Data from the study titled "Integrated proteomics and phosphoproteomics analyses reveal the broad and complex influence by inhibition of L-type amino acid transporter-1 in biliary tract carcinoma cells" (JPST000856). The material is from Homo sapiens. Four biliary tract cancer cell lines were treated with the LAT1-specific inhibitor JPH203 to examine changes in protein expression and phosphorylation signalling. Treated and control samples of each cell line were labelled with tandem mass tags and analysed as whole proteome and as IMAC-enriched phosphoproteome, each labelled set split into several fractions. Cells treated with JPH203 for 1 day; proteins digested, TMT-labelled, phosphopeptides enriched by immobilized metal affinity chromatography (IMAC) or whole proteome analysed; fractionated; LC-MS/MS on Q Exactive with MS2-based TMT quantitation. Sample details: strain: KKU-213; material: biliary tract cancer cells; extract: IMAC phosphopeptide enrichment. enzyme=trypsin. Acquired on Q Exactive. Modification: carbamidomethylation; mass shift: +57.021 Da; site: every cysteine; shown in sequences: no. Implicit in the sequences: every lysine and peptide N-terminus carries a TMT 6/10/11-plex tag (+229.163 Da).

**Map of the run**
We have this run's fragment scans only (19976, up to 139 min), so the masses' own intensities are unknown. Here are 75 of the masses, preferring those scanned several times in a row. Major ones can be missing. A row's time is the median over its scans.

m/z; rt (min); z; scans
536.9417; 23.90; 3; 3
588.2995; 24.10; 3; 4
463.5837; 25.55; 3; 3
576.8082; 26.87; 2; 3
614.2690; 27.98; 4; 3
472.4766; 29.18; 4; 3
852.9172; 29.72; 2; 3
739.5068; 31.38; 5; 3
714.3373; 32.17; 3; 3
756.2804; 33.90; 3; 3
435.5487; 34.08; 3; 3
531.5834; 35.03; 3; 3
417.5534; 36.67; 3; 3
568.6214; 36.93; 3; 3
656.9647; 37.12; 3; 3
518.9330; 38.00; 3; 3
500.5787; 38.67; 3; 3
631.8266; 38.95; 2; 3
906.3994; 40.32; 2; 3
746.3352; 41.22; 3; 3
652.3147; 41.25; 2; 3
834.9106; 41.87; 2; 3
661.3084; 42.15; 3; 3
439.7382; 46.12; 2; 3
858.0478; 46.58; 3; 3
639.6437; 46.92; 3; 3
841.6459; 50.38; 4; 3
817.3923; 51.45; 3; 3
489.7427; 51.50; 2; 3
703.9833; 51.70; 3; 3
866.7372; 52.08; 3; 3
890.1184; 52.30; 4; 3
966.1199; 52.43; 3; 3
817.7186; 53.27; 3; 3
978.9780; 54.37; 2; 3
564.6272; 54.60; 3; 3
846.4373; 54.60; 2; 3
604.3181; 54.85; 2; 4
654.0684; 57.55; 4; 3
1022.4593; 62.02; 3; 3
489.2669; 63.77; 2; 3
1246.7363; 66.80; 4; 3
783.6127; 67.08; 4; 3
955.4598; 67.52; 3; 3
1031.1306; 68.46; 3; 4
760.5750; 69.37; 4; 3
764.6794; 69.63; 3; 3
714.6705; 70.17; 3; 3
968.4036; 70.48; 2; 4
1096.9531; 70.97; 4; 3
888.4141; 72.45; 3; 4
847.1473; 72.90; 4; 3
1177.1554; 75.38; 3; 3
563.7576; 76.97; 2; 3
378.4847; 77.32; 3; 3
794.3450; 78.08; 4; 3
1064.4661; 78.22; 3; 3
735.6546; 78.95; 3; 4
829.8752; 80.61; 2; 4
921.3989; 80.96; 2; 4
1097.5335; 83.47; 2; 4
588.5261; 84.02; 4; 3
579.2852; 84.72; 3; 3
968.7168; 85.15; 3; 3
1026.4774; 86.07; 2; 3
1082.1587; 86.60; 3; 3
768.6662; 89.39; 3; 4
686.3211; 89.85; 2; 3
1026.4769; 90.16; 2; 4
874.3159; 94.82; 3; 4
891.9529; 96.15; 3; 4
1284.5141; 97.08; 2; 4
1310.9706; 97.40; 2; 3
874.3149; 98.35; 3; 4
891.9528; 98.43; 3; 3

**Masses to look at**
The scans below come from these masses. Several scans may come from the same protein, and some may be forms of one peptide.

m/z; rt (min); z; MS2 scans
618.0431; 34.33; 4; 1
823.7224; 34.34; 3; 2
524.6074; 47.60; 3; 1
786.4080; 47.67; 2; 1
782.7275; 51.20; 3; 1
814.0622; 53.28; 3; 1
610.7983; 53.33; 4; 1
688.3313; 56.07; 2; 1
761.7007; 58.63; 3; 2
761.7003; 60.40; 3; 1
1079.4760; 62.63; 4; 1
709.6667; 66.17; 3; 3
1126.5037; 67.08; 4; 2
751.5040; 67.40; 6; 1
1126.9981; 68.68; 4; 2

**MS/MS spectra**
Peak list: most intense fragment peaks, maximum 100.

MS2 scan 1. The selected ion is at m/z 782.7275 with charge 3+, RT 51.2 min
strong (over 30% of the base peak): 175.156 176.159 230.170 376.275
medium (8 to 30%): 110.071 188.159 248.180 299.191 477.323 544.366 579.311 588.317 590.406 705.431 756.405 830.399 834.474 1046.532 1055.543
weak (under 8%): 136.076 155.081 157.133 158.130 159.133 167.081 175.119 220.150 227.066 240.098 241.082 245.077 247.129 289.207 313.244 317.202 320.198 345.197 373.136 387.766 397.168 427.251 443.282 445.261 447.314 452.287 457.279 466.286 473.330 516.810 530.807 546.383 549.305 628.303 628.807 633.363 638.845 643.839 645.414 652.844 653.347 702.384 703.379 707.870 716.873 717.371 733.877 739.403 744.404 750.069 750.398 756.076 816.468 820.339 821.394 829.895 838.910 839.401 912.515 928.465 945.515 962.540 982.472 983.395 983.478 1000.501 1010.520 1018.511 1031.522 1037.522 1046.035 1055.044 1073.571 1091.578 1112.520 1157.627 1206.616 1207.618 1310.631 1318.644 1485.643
Matched peaks: 376.275 = y(1) +K | 477.323 = y(2) +T | 590.406 = y(3) +L | 705.431 = y(4) +D | 834.474 = y(5) +E | 962.540 = y(6) +Q | 1091.578 = y(7) +E | 1206.616 = y(8) +D | 397.168 = b(1) +S[Phospho] | 628.303 = b(6)(2+) | 816.468 = y(5)-H2O | 945.515 = y(6)-NH3 | 1073.571 = y(7)-H2O | 427.251 = b(2)-H3PO4 | 457.279 = b(4)-H3PO4(2+) | 1157.627 = b(6)-H3PO4 | 579.311 = b(6)-H3PO4(2+) | 643.839 = b(7)-H3PO4(2+) | 707.870 = b(8)-H3PO4(2+) | 829.895 = b(10)-H3PO4(2+) | 750.069 = parent-H3PO4(3+) | 373.136 = int(DEQ) | 744.404 = int(QKEE) | 230.170 = intact tag | 628.807 = b(6)(2+) 13C | 750.398 = parent-H3PO4(3+) 13C | 830.399 = b(10)-H3PO4(2+) 13C | 1207.618 = y(8) 13C
ID: S[Phospho]QKEEDEQEDLTK
Posterior probability: 0.99
Alternative assignments: n/a

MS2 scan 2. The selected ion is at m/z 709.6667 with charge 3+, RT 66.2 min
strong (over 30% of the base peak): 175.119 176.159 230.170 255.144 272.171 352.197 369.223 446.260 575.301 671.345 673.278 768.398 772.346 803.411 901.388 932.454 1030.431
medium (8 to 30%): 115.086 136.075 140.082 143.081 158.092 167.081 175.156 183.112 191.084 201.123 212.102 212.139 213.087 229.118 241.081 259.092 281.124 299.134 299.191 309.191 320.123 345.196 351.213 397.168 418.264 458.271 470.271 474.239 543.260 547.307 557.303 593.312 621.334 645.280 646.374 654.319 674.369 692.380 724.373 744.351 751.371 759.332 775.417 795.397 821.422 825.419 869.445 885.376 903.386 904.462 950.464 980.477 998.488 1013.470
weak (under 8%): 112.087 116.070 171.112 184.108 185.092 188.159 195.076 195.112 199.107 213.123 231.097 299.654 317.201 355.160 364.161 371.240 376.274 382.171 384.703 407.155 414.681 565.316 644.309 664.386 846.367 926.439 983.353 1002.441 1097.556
Matched peaks: 175.119 = y(1) +R | 272.171 = y(2) +P | 369.223 = y(3) +P | 470.271 = y(4) +T | 557.303 = y(5) +S | 671.345 = y(6) +N | 768.398 = y(7) +P | 384.703 = y(7)(2+) | 869.445 = y(8) +T | 998.488 = y(9) +E | 1097.556 = y(10) +V | 397.168 = b(1) +S[Phospho] | 673.278 = b(3) +FE | 772.346 = b(4) +V | 901.388 = b(5) +E | 1030.431 = b(6) +E | 158.092 = y(1)-NH3 | 255.144 = y(2)-NH3 | 351.213 = y(3)-H2O | 352.197 = y(3)-NH3 | 654.319 = y(6)-NH3 | 751.371 = y(7)-NH3 | 980.477 = y(9)-H2O | 446.260 = b(2)-H3PO4 | 575.301 = b(3)-H3PO4 | 674.369 = b(4)-H3PO4 | 803.411 = b(5)-H3PO4 | 932.454 = b(6)-H3PO4 | 645.280 = a(3) | 744.351 = a(4) | 1002.441 = a(6) | 171.112 = int(TP-CO) | 184.108 = int(PN-CO) | 195.112 = int(PP) | 199.107 = int(TP) | 201.123 = int(EV-CO) | 212.102 = int(PN) | 213.087 = int(ET-H2O) | 229.118 = int(EV) | 231.097 = int(ET) | 241.081 = int(EE-H2O) | 259.092 = int(EE) | 281.124 = int(PNS-H2O) | 299.134 = int(PNS) | 112.087 = immonium R-NH3 | 230.170 = intact tag
ID: S[Phospho]FEVEEVETPNSTPPR
Posterior probability: 0.99
Alternative assignments: n/a

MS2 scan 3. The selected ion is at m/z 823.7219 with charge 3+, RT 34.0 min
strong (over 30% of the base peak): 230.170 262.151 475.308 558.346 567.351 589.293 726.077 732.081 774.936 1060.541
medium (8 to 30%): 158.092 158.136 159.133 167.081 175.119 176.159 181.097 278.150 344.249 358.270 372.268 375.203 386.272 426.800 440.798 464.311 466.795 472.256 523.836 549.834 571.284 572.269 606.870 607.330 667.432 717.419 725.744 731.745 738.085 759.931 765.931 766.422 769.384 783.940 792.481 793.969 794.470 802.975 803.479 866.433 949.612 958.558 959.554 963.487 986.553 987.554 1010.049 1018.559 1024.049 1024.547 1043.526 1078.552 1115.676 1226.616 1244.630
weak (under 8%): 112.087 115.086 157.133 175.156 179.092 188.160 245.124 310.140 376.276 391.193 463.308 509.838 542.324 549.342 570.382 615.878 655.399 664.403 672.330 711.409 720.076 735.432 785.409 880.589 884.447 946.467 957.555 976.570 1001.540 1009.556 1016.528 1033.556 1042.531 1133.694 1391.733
Matched peaks: no ion series assigned
ID: no peptide assigned

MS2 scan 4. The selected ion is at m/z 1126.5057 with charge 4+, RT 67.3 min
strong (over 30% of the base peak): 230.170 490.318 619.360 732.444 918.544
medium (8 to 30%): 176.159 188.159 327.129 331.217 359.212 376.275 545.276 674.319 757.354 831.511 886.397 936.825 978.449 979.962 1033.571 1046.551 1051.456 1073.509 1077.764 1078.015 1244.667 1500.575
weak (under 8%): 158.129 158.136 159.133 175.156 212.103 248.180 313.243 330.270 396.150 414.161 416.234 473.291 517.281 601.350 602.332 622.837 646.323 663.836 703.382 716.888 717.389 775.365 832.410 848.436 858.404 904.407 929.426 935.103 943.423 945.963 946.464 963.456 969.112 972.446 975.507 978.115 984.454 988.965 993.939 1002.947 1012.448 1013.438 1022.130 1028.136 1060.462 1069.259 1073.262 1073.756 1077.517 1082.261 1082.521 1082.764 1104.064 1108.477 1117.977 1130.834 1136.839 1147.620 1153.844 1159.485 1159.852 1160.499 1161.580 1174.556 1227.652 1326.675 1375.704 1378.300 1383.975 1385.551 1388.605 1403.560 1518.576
Matched peaks: 376.275 = y(1) +K | 490.318 = y(2) +N | 619.360 = y(3) +E | 732.444 = y(4) +L | 831.511 = y(5) +V | 918.544 = y(6) +S | 1033.571 = y(7) +D | 1147.620 = y(8) +N | 1244.667 = y(9) +P | 622.837 = y(9)(2+) | 1375.704 = y(10) +M | 359.212 = b(1) +E | 416.234 = b(2) +G | 545.276 = b(3) +E | 674.319 = b(4) +E | 775.365 = b(5) +T | 904.407 = b(6) +E | 473.291 = y(2)-NH3 | 601.350 = y(3)-H2O | 602.332 = y(3)-NH3 | 1078.015 = y(14)-NH3(2+) | 757.354 = b(5)-H2O | 886.397 = b(6)-H2O | 943.423 = b(7)-H2O | 1159.485 = b(9)-H3PO4 | 1403.560 = b(11)-H3PO4 | 1518.576 = b(12)-H3PO4 | 1002.947 = b(14)-H3PO4(2+) | 331.217 = a(1) | 646.323 = a(4) | 212.103 = int(PN) | 327.129 = int(PND) | 414.161 = int(PNDS) | 230.170 = intact tag
ID: EGEETEGS[Phospho]EEDDKENDKT[Phospho]EEMPNDSVLENK
Posterior probability: 0.98
Alternative assignments: n/a

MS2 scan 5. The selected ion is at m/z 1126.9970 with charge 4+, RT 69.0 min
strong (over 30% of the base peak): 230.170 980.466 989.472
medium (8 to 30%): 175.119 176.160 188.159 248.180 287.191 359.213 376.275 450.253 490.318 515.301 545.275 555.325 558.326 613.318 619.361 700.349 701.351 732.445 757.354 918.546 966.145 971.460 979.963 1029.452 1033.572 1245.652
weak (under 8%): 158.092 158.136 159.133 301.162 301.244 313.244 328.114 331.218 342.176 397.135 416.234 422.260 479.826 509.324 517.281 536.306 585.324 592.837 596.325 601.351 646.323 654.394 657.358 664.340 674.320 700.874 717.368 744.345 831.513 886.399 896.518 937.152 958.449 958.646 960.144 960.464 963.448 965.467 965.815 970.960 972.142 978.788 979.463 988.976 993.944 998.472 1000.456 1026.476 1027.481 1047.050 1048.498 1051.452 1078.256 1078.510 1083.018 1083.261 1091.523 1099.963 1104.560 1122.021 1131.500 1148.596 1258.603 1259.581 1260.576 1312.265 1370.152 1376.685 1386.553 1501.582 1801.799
Matched peaks: 376.275 = y(1) +K | 490.318 = y(2) +N | 619.361 = y(3) +E | 732.445 = y(4) +L | 831.513 = y(5) +V | 918.546 = y(6) +S | 1033.572 = y(7) +D | 1148.596 = y(8) +N[Deamidated] | 1245.652 = y(9) +P | 1376.685 = y(10) +M | 359.213 = b(1) +E | 416.234 = b(2) +G | 545.275 = b(3) +E | 674.320 = b(4) +E | 601.351 = y(3)-H2O | 1078.510 = y(14)-NH3(2+) | 757.354 = b(5)-H3PO4 | 886.399 = b(6)-H3PO4 | 1099.963 = b(15)-H2O(2+) | 331.218 = a(1) | 646.323 = a(4) | 328.114 = int(PN[Deamidated]D) | 230.170 = intact tag
ID: EGEET[Phospho]EGSEEDDKENDKT[Phospho]EEMPN[Deamidated]DSVLENK selected as M+1
Posterior probability: 0.90
Alternative assignments: n/a

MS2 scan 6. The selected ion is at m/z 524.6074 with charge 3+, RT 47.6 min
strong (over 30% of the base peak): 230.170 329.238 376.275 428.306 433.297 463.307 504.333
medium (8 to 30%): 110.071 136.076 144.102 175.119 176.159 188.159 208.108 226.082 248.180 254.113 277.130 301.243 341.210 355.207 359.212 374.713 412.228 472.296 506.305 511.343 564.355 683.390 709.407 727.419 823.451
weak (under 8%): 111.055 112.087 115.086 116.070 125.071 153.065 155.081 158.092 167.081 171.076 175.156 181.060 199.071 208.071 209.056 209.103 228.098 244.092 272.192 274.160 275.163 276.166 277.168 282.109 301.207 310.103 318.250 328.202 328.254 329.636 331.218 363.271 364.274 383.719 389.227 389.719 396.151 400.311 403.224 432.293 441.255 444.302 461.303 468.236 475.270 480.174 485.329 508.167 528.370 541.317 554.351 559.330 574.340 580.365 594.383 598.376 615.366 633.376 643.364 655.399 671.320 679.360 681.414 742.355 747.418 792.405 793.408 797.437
Matched peaks: 376.275 = y(1) +K | 433.297 = y(2) +G | 504.333 = y(3) +A | 633.376 = y(4) +E | 747.418 = y(5) +N | 329.238 = b(1) +V | 428.306 = b(2) +V | 615.366 = y(4)-H2O | 511.343 = b(3)-H3PO4 | 598.376 = b(4)-H3PO4 | 727.419 = b(5)-H3PO4 | 301.243 = a(1) | 400.311 = a(2) | 230.170 = intact tag
ID: VVT[Phospho]SENEAGK
Posterior probability: 0.70
Alternative assignments: VVTS[Phospho]ENEAGK, 0.25
Localization is not certain.

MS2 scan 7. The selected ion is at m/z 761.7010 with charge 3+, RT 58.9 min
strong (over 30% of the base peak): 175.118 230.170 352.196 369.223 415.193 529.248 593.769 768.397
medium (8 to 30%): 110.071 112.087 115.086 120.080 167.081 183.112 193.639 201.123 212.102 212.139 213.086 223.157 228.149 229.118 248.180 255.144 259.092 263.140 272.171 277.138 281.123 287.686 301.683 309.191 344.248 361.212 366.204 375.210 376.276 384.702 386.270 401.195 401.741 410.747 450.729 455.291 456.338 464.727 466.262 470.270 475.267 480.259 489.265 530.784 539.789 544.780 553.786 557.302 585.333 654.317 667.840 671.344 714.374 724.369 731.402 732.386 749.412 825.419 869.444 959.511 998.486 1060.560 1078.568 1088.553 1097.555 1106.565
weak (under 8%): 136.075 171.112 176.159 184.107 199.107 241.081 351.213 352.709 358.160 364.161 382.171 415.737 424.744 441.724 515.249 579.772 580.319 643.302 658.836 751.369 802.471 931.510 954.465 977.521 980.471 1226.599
Against scan 2, this peptide measures about 156.10 Da heavier. The peaks in common include scan 2's y(4), y(5), y(6), y(7), y(7)(2+), y(8), y(9) and y(10).
Matched peaks: 175.118 = y(1) +R | 272.171 = y(2) +P | 369.223 = y(3) +P | 470.270 = y(4) +T | 557.302 = y(5) +S | 671.344 = y(6) +N | 768.397 = y(7) +P | 384.702 = y(7)(2+) | 869.444 = y(8) +T | 998.486 = y(9) +E | 1097.555 = y(10) +V | 1226.599 = y(11) +E | 386.270 = b(1) +R | 193.639 = b(1)(2+) | 277.138 = b(2)(2+) +S[Phospho] | 415.193 = b(4)(2+) +FE | 464.727 = b(5)(2+) +V | 529.248 = b(6)(2+) +E | 593.769 = b(7)(2+) +E | 643.302 = b(8)(2+) +V | 255.144 = y(2)-NH3 | 351.213 = y(3)-H2O | 352.196 = y(3)-NH3 | 654.317 = y(6)-NH3 | 751.369 = y(7)-NH3 | 980.471 = y(9)-H2O | 455.291 = b(2)-H3PO4 | 228.149 = b(2)-H3PO4(2+) | 301.683 = b(3)-H3PO4(2+) | 731.402 = b(4)-H3PO4 | 366.204 = b(4)-H3PO4(2+) | 415.737 = b(5)-H3PO4(2+) | 959.511 = b(6)-H3PO4 | 480.259 = b(6)-H3PO4(2+) | 1088.553 = b(7)-H3PO4 | 544.780 = b(7)-H3PO4(2+) | 658.836 = b(9)-H3PO4(2+) | 171.112 = int(TP-CO) | 184.107 = int(PN-CO) | 199.107 = int(TP) | 201.123 = int(EV-CO) | 212.102 = int(PN) | 229.118 = int(EV) | 241.081 = int(EE-H2O) | 259.092 = int(EE) | 358.160 = int(EVE) | 112.087 = immonium R-NH3 | 120.080 = immonium F | 230.170 = intact tag
ID: RS[Phospho]FEVEEVETPNSTPPR
Posterior probability: 0.99
Alternative assignments: n/a

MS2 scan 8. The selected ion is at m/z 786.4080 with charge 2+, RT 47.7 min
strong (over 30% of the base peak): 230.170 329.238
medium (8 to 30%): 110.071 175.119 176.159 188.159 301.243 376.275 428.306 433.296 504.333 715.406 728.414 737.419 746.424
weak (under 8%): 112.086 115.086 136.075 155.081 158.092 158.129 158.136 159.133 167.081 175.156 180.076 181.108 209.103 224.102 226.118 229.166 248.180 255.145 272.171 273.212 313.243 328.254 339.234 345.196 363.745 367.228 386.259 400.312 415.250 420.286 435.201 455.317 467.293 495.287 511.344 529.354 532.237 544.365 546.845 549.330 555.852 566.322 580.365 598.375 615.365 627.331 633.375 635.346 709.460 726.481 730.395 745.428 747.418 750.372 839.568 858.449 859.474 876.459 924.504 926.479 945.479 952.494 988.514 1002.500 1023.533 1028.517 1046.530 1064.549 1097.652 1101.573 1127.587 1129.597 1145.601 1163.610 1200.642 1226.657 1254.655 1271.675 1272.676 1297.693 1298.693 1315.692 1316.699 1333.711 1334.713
Matched peaks: 376.275 = y(1) +K | 433.296 = y(2) +G | 504.333 = y(3) +A | 633.375 = y(4) +E | 747.418 = y(5) +N | 876.459 = y(6) +E | 329.238 = b(1) +V | 428.306 = b(2) +V | 529.354 = b(3) +T | 615.365 = y(4)-H2O | 730.395 = y(5)-NH3 | 858.449 = y(6)-H2O | 945.479 = y(7)-H3PO4 | 1046.530 = y(8)-H3PO4 | 1145.601 = y(9)-H3PO4 | 511.344 = b(3)-H2O | 598.375 = b(4)-H3PO4 | 301.243 = a(1) | 400.312 = a(2) | 737.419 = parent-H3PO4(2+) | 230.170 = intact tag
ID: VVTS[Phospho]ENEAGK
Posterior probability: 0.99
Alternative assignments: n/a

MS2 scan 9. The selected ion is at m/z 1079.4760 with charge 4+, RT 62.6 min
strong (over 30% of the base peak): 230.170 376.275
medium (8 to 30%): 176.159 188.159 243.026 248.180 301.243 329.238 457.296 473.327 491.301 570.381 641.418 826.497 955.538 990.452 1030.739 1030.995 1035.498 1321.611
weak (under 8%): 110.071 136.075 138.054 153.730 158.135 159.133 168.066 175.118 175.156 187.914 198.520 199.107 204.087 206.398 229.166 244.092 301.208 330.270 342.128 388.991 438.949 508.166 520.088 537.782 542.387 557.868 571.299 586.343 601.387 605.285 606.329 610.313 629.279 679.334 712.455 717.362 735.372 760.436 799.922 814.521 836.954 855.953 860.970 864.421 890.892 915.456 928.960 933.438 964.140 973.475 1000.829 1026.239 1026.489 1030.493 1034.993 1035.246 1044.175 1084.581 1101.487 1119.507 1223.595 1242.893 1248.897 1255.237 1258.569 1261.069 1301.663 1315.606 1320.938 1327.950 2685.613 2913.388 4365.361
Matched peaks: 376.275 = y(1) +K | 491.301 = y(2) +D | 606.329 = y(3) +D | 735.372 = y(4) +E | 864.421 = y(5) +E | 329.238 = b(1) +V | 457.296 = b(2) +Q | 570.381 = b(3) +I | 641.418 = b(4) +A | 712.455 = b(5) +A | 826.497 = b(6) +N | 955.538 = b(7) +E | 1084.581 = b(8) +E | 799.922 = b(12)(2+) | 928.960 = b(14)(2+) +EE | 1301.663 = b(18)(2+) | 717.362 = y(4)-H2O | 933.438 = y(6)-H3PO4 | 990.452 = y(7)-H3PO4 | 1119.507 = y(8)-H3PO4 | 301.243 = a(1) | 542.387 = a(3) | 230.170 = intact tag
ID: VQIAANEETQEREEQMKEGEET[Phospho]EGS[Phospho]EEDDK
Posterior probability: 0.90
Alternative assignments: n/a

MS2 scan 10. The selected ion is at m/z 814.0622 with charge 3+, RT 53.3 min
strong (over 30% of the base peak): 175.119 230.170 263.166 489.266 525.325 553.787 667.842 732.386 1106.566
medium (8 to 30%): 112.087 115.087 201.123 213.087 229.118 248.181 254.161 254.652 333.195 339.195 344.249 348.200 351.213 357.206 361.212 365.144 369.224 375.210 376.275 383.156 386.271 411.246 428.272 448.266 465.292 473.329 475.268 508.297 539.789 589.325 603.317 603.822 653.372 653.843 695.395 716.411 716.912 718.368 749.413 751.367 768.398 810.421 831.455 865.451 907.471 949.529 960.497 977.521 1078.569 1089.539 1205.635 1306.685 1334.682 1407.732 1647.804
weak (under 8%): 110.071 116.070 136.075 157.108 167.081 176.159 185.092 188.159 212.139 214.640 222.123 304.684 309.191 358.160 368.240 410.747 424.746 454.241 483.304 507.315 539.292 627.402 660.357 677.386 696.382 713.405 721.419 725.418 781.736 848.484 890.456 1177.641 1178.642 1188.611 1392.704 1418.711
Matched peaks: 175.119 = y(1) +R | 428.272 = y(3) +PR | 214.640 = y(3)(2+) | 525.325 = y(4) +P | 263.166 = y(4)(2+) | 713.405 = y(6) +ST | 357.206 = y(6)(2+) | 386.271 = b(1) +R | 749.413 = b(4) +SFE | 375.210 = b(4)(2+) | 848.484 = b(5) +V | 424.746 = b(5)(2+) | 977.521 = b(6) +E | 489.266 = b(6)(2+) | 1106.566 = b(7) +E | 553.787 = b(7)(2+) | 1205.635 = b(8) +V | 603.317 = b(8)(2+) | 1334.682 = b(9) +E | 667.842 = b(9)(2+) | 157.108 = y(1)-H2O | 411.246 = y(3)-NH3 | 507.315 = y(4)-H2O | 508.297 = y(4)-NH3 | 254.652 = y(4)-NH3(2+) | 304.684 = y(5)-H2O(2+) | 695.395 = y(6)-H2O | 696.382 = y(6)-NH3 | 348.200 = y(6)-H2O(2+) | 810.421 = y(7)-NH3 | 907.471 = y(8)-NH3 | 454.241 = y(8)-NH3(2+) | 732.386 = b(4)-NH3 | 831.455 = b(5)-NH3 | 960.497 = b(6)-NH3 | 1089.539 = b(7)-NH3 | 1188.611 = b(8)-NH3 | 721.419 = a(4) | 949.529 = a(6) | 1078.569 = a(7) | 1177.641 = a(8) | 1306.685 = a(9) | 201.123 = int(EV-CO) | 229.118 = int(EV) | 254.161 = int(PR) | 351.213 = int(PPR) | 358.160 = int(EVE) | 112.087 = immonium R-NH3 | 230.170 = intact tag | 603.822 = b(8)(2+) 13C | 1178.642 = a(8) 13C
ID: RSFEVEEVET[Phospho]PNSTPPRR selected as M+1
Posterior probability: 0.95
Alternative assignments: n/a

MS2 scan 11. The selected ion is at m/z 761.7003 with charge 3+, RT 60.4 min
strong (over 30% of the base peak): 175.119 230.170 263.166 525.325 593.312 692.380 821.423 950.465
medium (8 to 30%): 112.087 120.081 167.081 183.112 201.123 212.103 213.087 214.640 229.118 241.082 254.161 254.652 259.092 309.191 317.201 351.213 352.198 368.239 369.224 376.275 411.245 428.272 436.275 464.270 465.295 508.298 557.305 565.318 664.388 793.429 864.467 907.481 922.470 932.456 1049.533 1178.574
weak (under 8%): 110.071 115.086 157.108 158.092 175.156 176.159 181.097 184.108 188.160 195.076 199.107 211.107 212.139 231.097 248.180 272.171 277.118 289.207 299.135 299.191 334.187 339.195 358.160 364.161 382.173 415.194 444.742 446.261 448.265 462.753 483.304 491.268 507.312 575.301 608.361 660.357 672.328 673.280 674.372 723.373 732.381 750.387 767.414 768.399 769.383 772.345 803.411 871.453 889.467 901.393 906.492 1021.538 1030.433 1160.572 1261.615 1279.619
Compared with scan 2, this peptide measures about 156.10 Da heavier. Shared peaks include that scan's y(1). Moved by the same mass: that scan's y(2) to 428.272 (y(3) here), y(3) to 525.325 (y(4) here).
Matched peaks: 175.119 = y(1) +R | 428.272 = y(3) +PR | 214.640 = y(3)(2+) | 525.325 = y(4) +P | 263.166 = y(4)(2+) | 317.201 = b(1) +S | 464.270 = b(2) +F | 593.312 = b(3) +E | 692.380 = b(4) +V | 821.423 = b(5) +E | 950.465 = b(6) +E | 1049.533 = b(7) +V | 1178.574 = b(8) +E | 1279.619 = b(9) +T | 157.108 = y(1)-H2O | 158.092 = y(1)-NH3 | 411.245 = y(3)-NH3 | 507.312 = y(4)-H2O | 508.298 = y(4)-NH3 | 254.652 = y(4)-NH3(2+) | 608.361 = y(5)-H3PO4 | 906.492 = y(8)-H3PO4 | 446.261 = b(2)-H2O | 575.301 = b(3)-H2O | 674.372 = b(4)-H2O | 803.411 = b(5)-H2O | 932.456 = b(6)-H2O | 1160.572 = b(8)-H2O | 1261.615 = b(9)-H2O | 289.207 = a(1) | 436.275 = a(2) | 565.318 = a(3) | 664.388 = a(4) | 793.429 = a(5) | 922.470 = a(6) | 1021.538 = a(7) | 181.097 = int(TP-H2O) | 184.108 = int(PN-CO) | 199.107 = int(TP) | 201.123 = int(EV-CO) | 211.107 = int(EV-H2O) | 212.103 = int(PN) | 213.087 = int(ET-H2O) | 229.118 = int(EV) | 231.097 = int(ET) | 241.082 = int(EE-H2O) | 254.161 = int(PR) | 259.092 = int(EE) | 277.118 = int(FE) | 299.135 = int(PNS) | 351.213 = int(PPR) | 358.160 = int(EVE) | 112.087 = immonium R-NH3 | 120.081 = immonium F | 230.170 = intact tag
ID: SFEVEEVETPNST[Phospho]PPRR
Posterior probability: 0.85
Alternative assignments: SFEVEEVET[Phospho]PNSTPPRR, 0.10
Localization is not certain.

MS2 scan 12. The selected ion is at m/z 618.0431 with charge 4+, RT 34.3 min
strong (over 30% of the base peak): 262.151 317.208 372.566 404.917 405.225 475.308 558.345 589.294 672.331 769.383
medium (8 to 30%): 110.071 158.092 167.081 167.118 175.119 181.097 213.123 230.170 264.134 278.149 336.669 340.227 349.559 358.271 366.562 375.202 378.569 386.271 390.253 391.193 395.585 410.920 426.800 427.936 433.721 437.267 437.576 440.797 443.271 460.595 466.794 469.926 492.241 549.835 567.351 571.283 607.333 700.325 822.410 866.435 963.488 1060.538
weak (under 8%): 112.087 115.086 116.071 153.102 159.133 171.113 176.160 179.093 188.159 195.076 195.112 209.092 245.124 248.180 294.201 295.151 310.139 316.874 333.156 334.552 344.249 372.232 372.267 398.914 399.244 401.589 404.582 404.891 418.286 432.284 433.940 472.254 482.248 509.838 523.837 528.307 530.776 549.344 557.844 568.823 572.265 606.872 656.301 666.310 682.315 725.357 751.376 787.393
Matched peaks: 175.119 = y(1) +R | 262.151 = y(2) +S | 391.193 = y(3) +E | 492.241 = y(4) +T | 589.294 = y(5) +P | 295.151 = y(5)(2+) | 386.271 = b(1) +R | 372.267 = b(2)(2+) +K | 440.797 = b(3)(2+) +H | 294.201 = b(3)(3+) | 158.092 = y(1)-NH3 | 245.124 = y(2)-NH3 | 571.283 = y(5)-H2O | 572.265 = y(5)-NH3 | 672.331 = y(6)-H3PO4 | 336.669 = y(6)-H3PO4(2+) | 769.383 = y(7)-H3PO4 | 866.435 = y(8)-H3PO4 | 433.721 = y(8)-H3PO4(2+) | 963.488 = y(9)-H3PO4 | 482.248 = y(9)-H3PO4(2+) | 1060.538 = y(10)-H3PO4 | 530.776 = y(10)-H3PO4(2+) | 432.284 = b(3)-NH3(2+) | 475.308 = b(4)-H3PO4(2+) | 523.837 = b(5)-H3PO4(2+) | 607.333 = b(6)-H3PO4(2+) | 110.071 = immonium H | 112.087 = immonium R-NH3 | 230.170 = intact tag
ID: RKHS[Phospho]PS[Phospho]PPPPT[Phospho]PTESR
Posterior probability: 0.99
Alternative assignments: n/a

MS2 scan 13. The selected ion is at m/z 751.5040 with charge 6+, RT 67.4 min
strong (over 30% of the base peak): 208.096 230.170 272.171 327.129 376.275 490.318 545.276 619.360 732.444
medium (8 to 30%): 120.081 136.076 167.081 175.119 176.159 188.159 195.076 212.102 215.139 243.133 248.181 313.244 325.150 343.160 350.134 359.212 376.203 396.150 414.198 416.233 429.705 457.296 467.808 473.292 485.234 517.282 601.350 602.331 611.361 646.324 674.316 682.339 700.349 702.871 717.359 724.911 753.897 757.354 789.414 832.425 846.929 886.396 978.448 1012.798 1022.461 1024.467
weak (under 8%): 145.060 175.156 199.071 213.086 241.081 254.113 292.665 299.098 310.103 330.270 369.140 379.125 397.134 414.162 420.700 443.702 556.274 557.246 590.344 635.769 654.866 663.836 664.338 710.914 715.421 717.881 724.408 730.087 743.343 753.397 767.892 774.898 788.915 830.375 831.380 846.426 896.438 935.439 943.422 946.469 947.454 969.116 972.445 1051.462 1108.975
Matched peaks: 376.275 = y(1) +K | 490.318 = y(2) +N | 619.360 = y(3) +E | 732.444 = y(4) +L | 359.212 = b(1) +E | 416.233 = b(2) +G | 545.276 = b(3) +E | 674.316 = b(4) +E | 473.292 = y(2)-NH3 | 601.350 = y(3)-H2O | 602.331 = y(3)-NH3 | 715.421 = y(4)-NH3 | 757.354 = b(5)-H3PO4 | 886.396 = b(6)-H3PO4 | 943.422 = b(7)-H3PO4 | 646.324 = a(4) | 327.129 = int(PND) | 414.162 = int(PNDS) | 717.359 = int(EDDK) | 230.170 = intact tag
ID: EGEET[Phospho]EGS[Phospho]EEDDKENDKTEEMPNDSVLENK selected as M+1
Posterior probability: 0.45
Alternative assignments: EGEET[Phospho]EGSEEDDKENDKT[Phospho]EEMPNDSVLENK selected as M+1, 0.15; EGEET[Phospho]EGSEEDDKENDKTEEMPNDS[Phospho]VLENK selected as M+1, 0.15
Localization is not certain.

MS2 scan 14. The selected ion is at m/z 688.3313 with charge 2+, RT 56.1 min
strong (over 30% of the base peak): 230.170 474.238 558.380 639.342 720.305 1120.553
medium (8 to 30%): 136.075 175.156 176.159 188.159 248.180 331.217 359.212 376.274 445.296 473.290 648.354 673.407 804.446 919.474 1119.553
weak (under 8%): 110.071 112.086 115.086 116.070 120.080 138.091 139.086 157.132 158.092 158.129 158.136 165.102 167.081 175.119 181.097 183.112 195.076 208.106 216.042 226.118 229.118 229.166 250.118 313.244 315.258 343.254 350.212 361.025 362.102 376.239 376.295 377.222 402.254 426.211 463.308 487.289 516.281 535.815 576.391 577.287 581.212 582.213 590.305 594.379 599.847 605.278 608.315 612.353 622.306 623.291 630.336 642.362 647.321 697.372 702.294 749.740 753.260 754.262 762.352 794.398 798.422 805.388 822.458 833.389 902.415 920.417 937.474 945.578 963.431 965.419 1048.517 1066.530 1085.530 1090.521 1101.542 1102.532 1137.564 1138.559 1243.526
Matched peaks: 376.274 = y(1) +K | 902.415 = y(5) | 359.212 = b(1) +E | 474.238 = b(2) +D | 605.278 = b(3) +M | 720.305 = b(4) +D | 833.389 = b(5) +I | 445.296 = y(2)-H3PO4 | 558.380 = y(3)-H3PO4 | 673.407 = y(4)-H3PO4 | 804.446 = y(5)-H3PO4 | 919.474 = y(6)-H3PO4 | 702.294 = b(4)-H2O | 331.217 = a(1) | 577.287 = a(3) | 639.342 = parent-H3PO4(2+) | 229.118 = int(DI) | 362.102 = int(DMD) | 230.170 = intact tag
ID: EDMDIS[Phospho]K
Posterior probability: 0.99
Alternative assignments: n/a

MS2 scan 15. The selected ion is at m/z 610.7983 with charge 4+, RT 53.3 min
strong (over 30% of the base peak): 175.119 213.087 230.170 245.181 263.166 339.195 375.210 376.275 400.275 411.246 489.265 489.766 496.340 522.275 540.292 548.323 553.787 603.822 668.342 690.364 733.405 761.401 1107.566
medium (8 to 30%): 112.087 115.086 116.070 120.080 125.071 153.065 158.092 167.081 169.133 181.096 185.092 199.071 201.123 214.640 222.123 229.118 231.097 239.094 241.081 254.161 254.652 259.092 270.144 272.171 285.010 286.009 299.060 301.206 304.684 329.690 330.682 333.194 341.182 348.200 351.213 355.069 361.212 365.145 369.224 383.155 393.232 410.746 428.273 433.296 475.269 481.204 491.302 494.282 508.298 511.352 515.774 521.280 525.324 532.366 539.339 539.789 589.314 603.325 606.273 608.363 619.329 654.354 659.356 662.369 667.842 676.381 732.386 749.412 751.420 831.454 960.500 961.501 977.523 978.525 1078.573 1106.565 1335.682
Matched peaks: 175.119 = y(1) +R | 428.273 = y(3) +PR | 214.640 = y(3)(2+) | 525.324 = y(4) +P | 263.166 = y(4)(2+) | 749.412 = b(4) | 375.210 = b(4)(2+) | 977.523 = b(6) +VE | 489.265 = b(6)(2+) | 1106.565 = b(7) +E | 553.787 = b(7)(2+) | 603.325 = b(8)(2+) +V | 667.842 = b(9)(2+) +E | 158.092 = y(1)-NH3 | 411.246 = y(3)-NH3 | 508.298 = y(4)-NH3 | 254.652 = y(4)-NH3(2+) | 608.363 = y(5)-H3PO4 | 304.684 = y(5)-H3PO4(2+) | 348.200 = y(6)-H3PO4(2+) | 732.386 = b(4)-NH3 | 831.454 = b(5)-NH3 | 960.500 = b(6)-NH3 | 1078.573 = a(7) | 351.213 = int(PPR) | 112.087 = immonium R-NH3 | 120.080 = immonium F | 230.170 = intact tag | 489.766 = b(6)(2+) 13C | 603.822 = b(8)(2+) 13C | 668.342 = b(9)(2+) 13C | 961.501 = b(6)-NH3 13C | 978.525 = b(6) 13C | 1107.566 = b(7) 13C
ID: RSFEVEEVETPNST[Phospho]PPRR selected as M+1
Posterior probability: 0.90
Alternative assignments: n/a

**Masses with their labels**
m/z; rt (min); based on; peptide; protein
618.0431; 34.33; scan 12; RKHS[Phospho]PS[Phospho]PPPPT[Phospho]PTESR; SMARCC1
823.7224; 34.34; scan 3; not assigned; -
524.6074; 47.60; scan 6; VVT[Phospho]SENEAGK (site uncertain); NASP
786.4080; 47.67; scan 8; VVTS[Phospho]ENEAGK; NASP
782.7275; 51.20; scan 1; S[Phospho]QKEEDEQEDLTK; SMARCC1
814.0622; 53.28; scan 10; RSFEVEEVET[Phospho]PNSTPPRR selected as M+1; SEPTIN9
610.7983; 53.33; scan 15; RSFEVEEVETPNST[Phospho]PPRR selected as M+1; SEPTIN9
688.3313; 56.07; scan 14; EDMDIS[Phospho]K; NASP
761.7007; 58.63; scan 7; RS[Phospho]FEVEEVETPNSTPPR; SEPTIN9
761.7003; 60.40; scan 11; SFEVEEVETPNST[Phospho]PPRR (site uncertain); SEPTIN9
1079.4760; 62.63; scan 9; VQIAANEETQEREEQMKEGEET[Phospho]EGS[Phospho]EEDDK; NASP
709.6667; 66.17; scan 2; S[Phospho]FEVEEVETPNSTPPR; SEPTIN9
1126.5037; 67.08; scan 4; EGEETEGS[Phospho]EEDDKENDKT[Phospho]EEMPNDSVLENK; NASP
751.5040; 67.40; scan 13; EGEET[Phospho]EGS[Phospho]EEDDKENDKTEEMPNDSVLENK selected as M+1 (only a guess); NASP, if the peptide is right
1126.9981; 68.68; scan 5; EGEET[Phospho]EGSEEDDKENDKT[Phospho]EEMPN[Deamidated]DSVLENK selected as M+1; NASP

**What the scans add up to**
- Scans 1 and 12: 2 peptides of SWI/SNF complex subunit SMARCC1 (SMARCC1, Q92922). These scans cover residues 325-340 and 357-369 of its 1105 residues.
- Scans 2, 7, 10, 11 and 15: 4 peptides of Septin-9 (SEPTIN9, Q9UHD8). These scans cover residues 29-46 of its 586 residues.
- Scans 4, 5, 6, 8, 9 and 14: 4 peptides of Nuclear autoantigenic sperm protein (NASP, P49321). These scans cover residues 184-190, 318-327 and 456-502 of its 788 residues. Scan 13 may belong here too.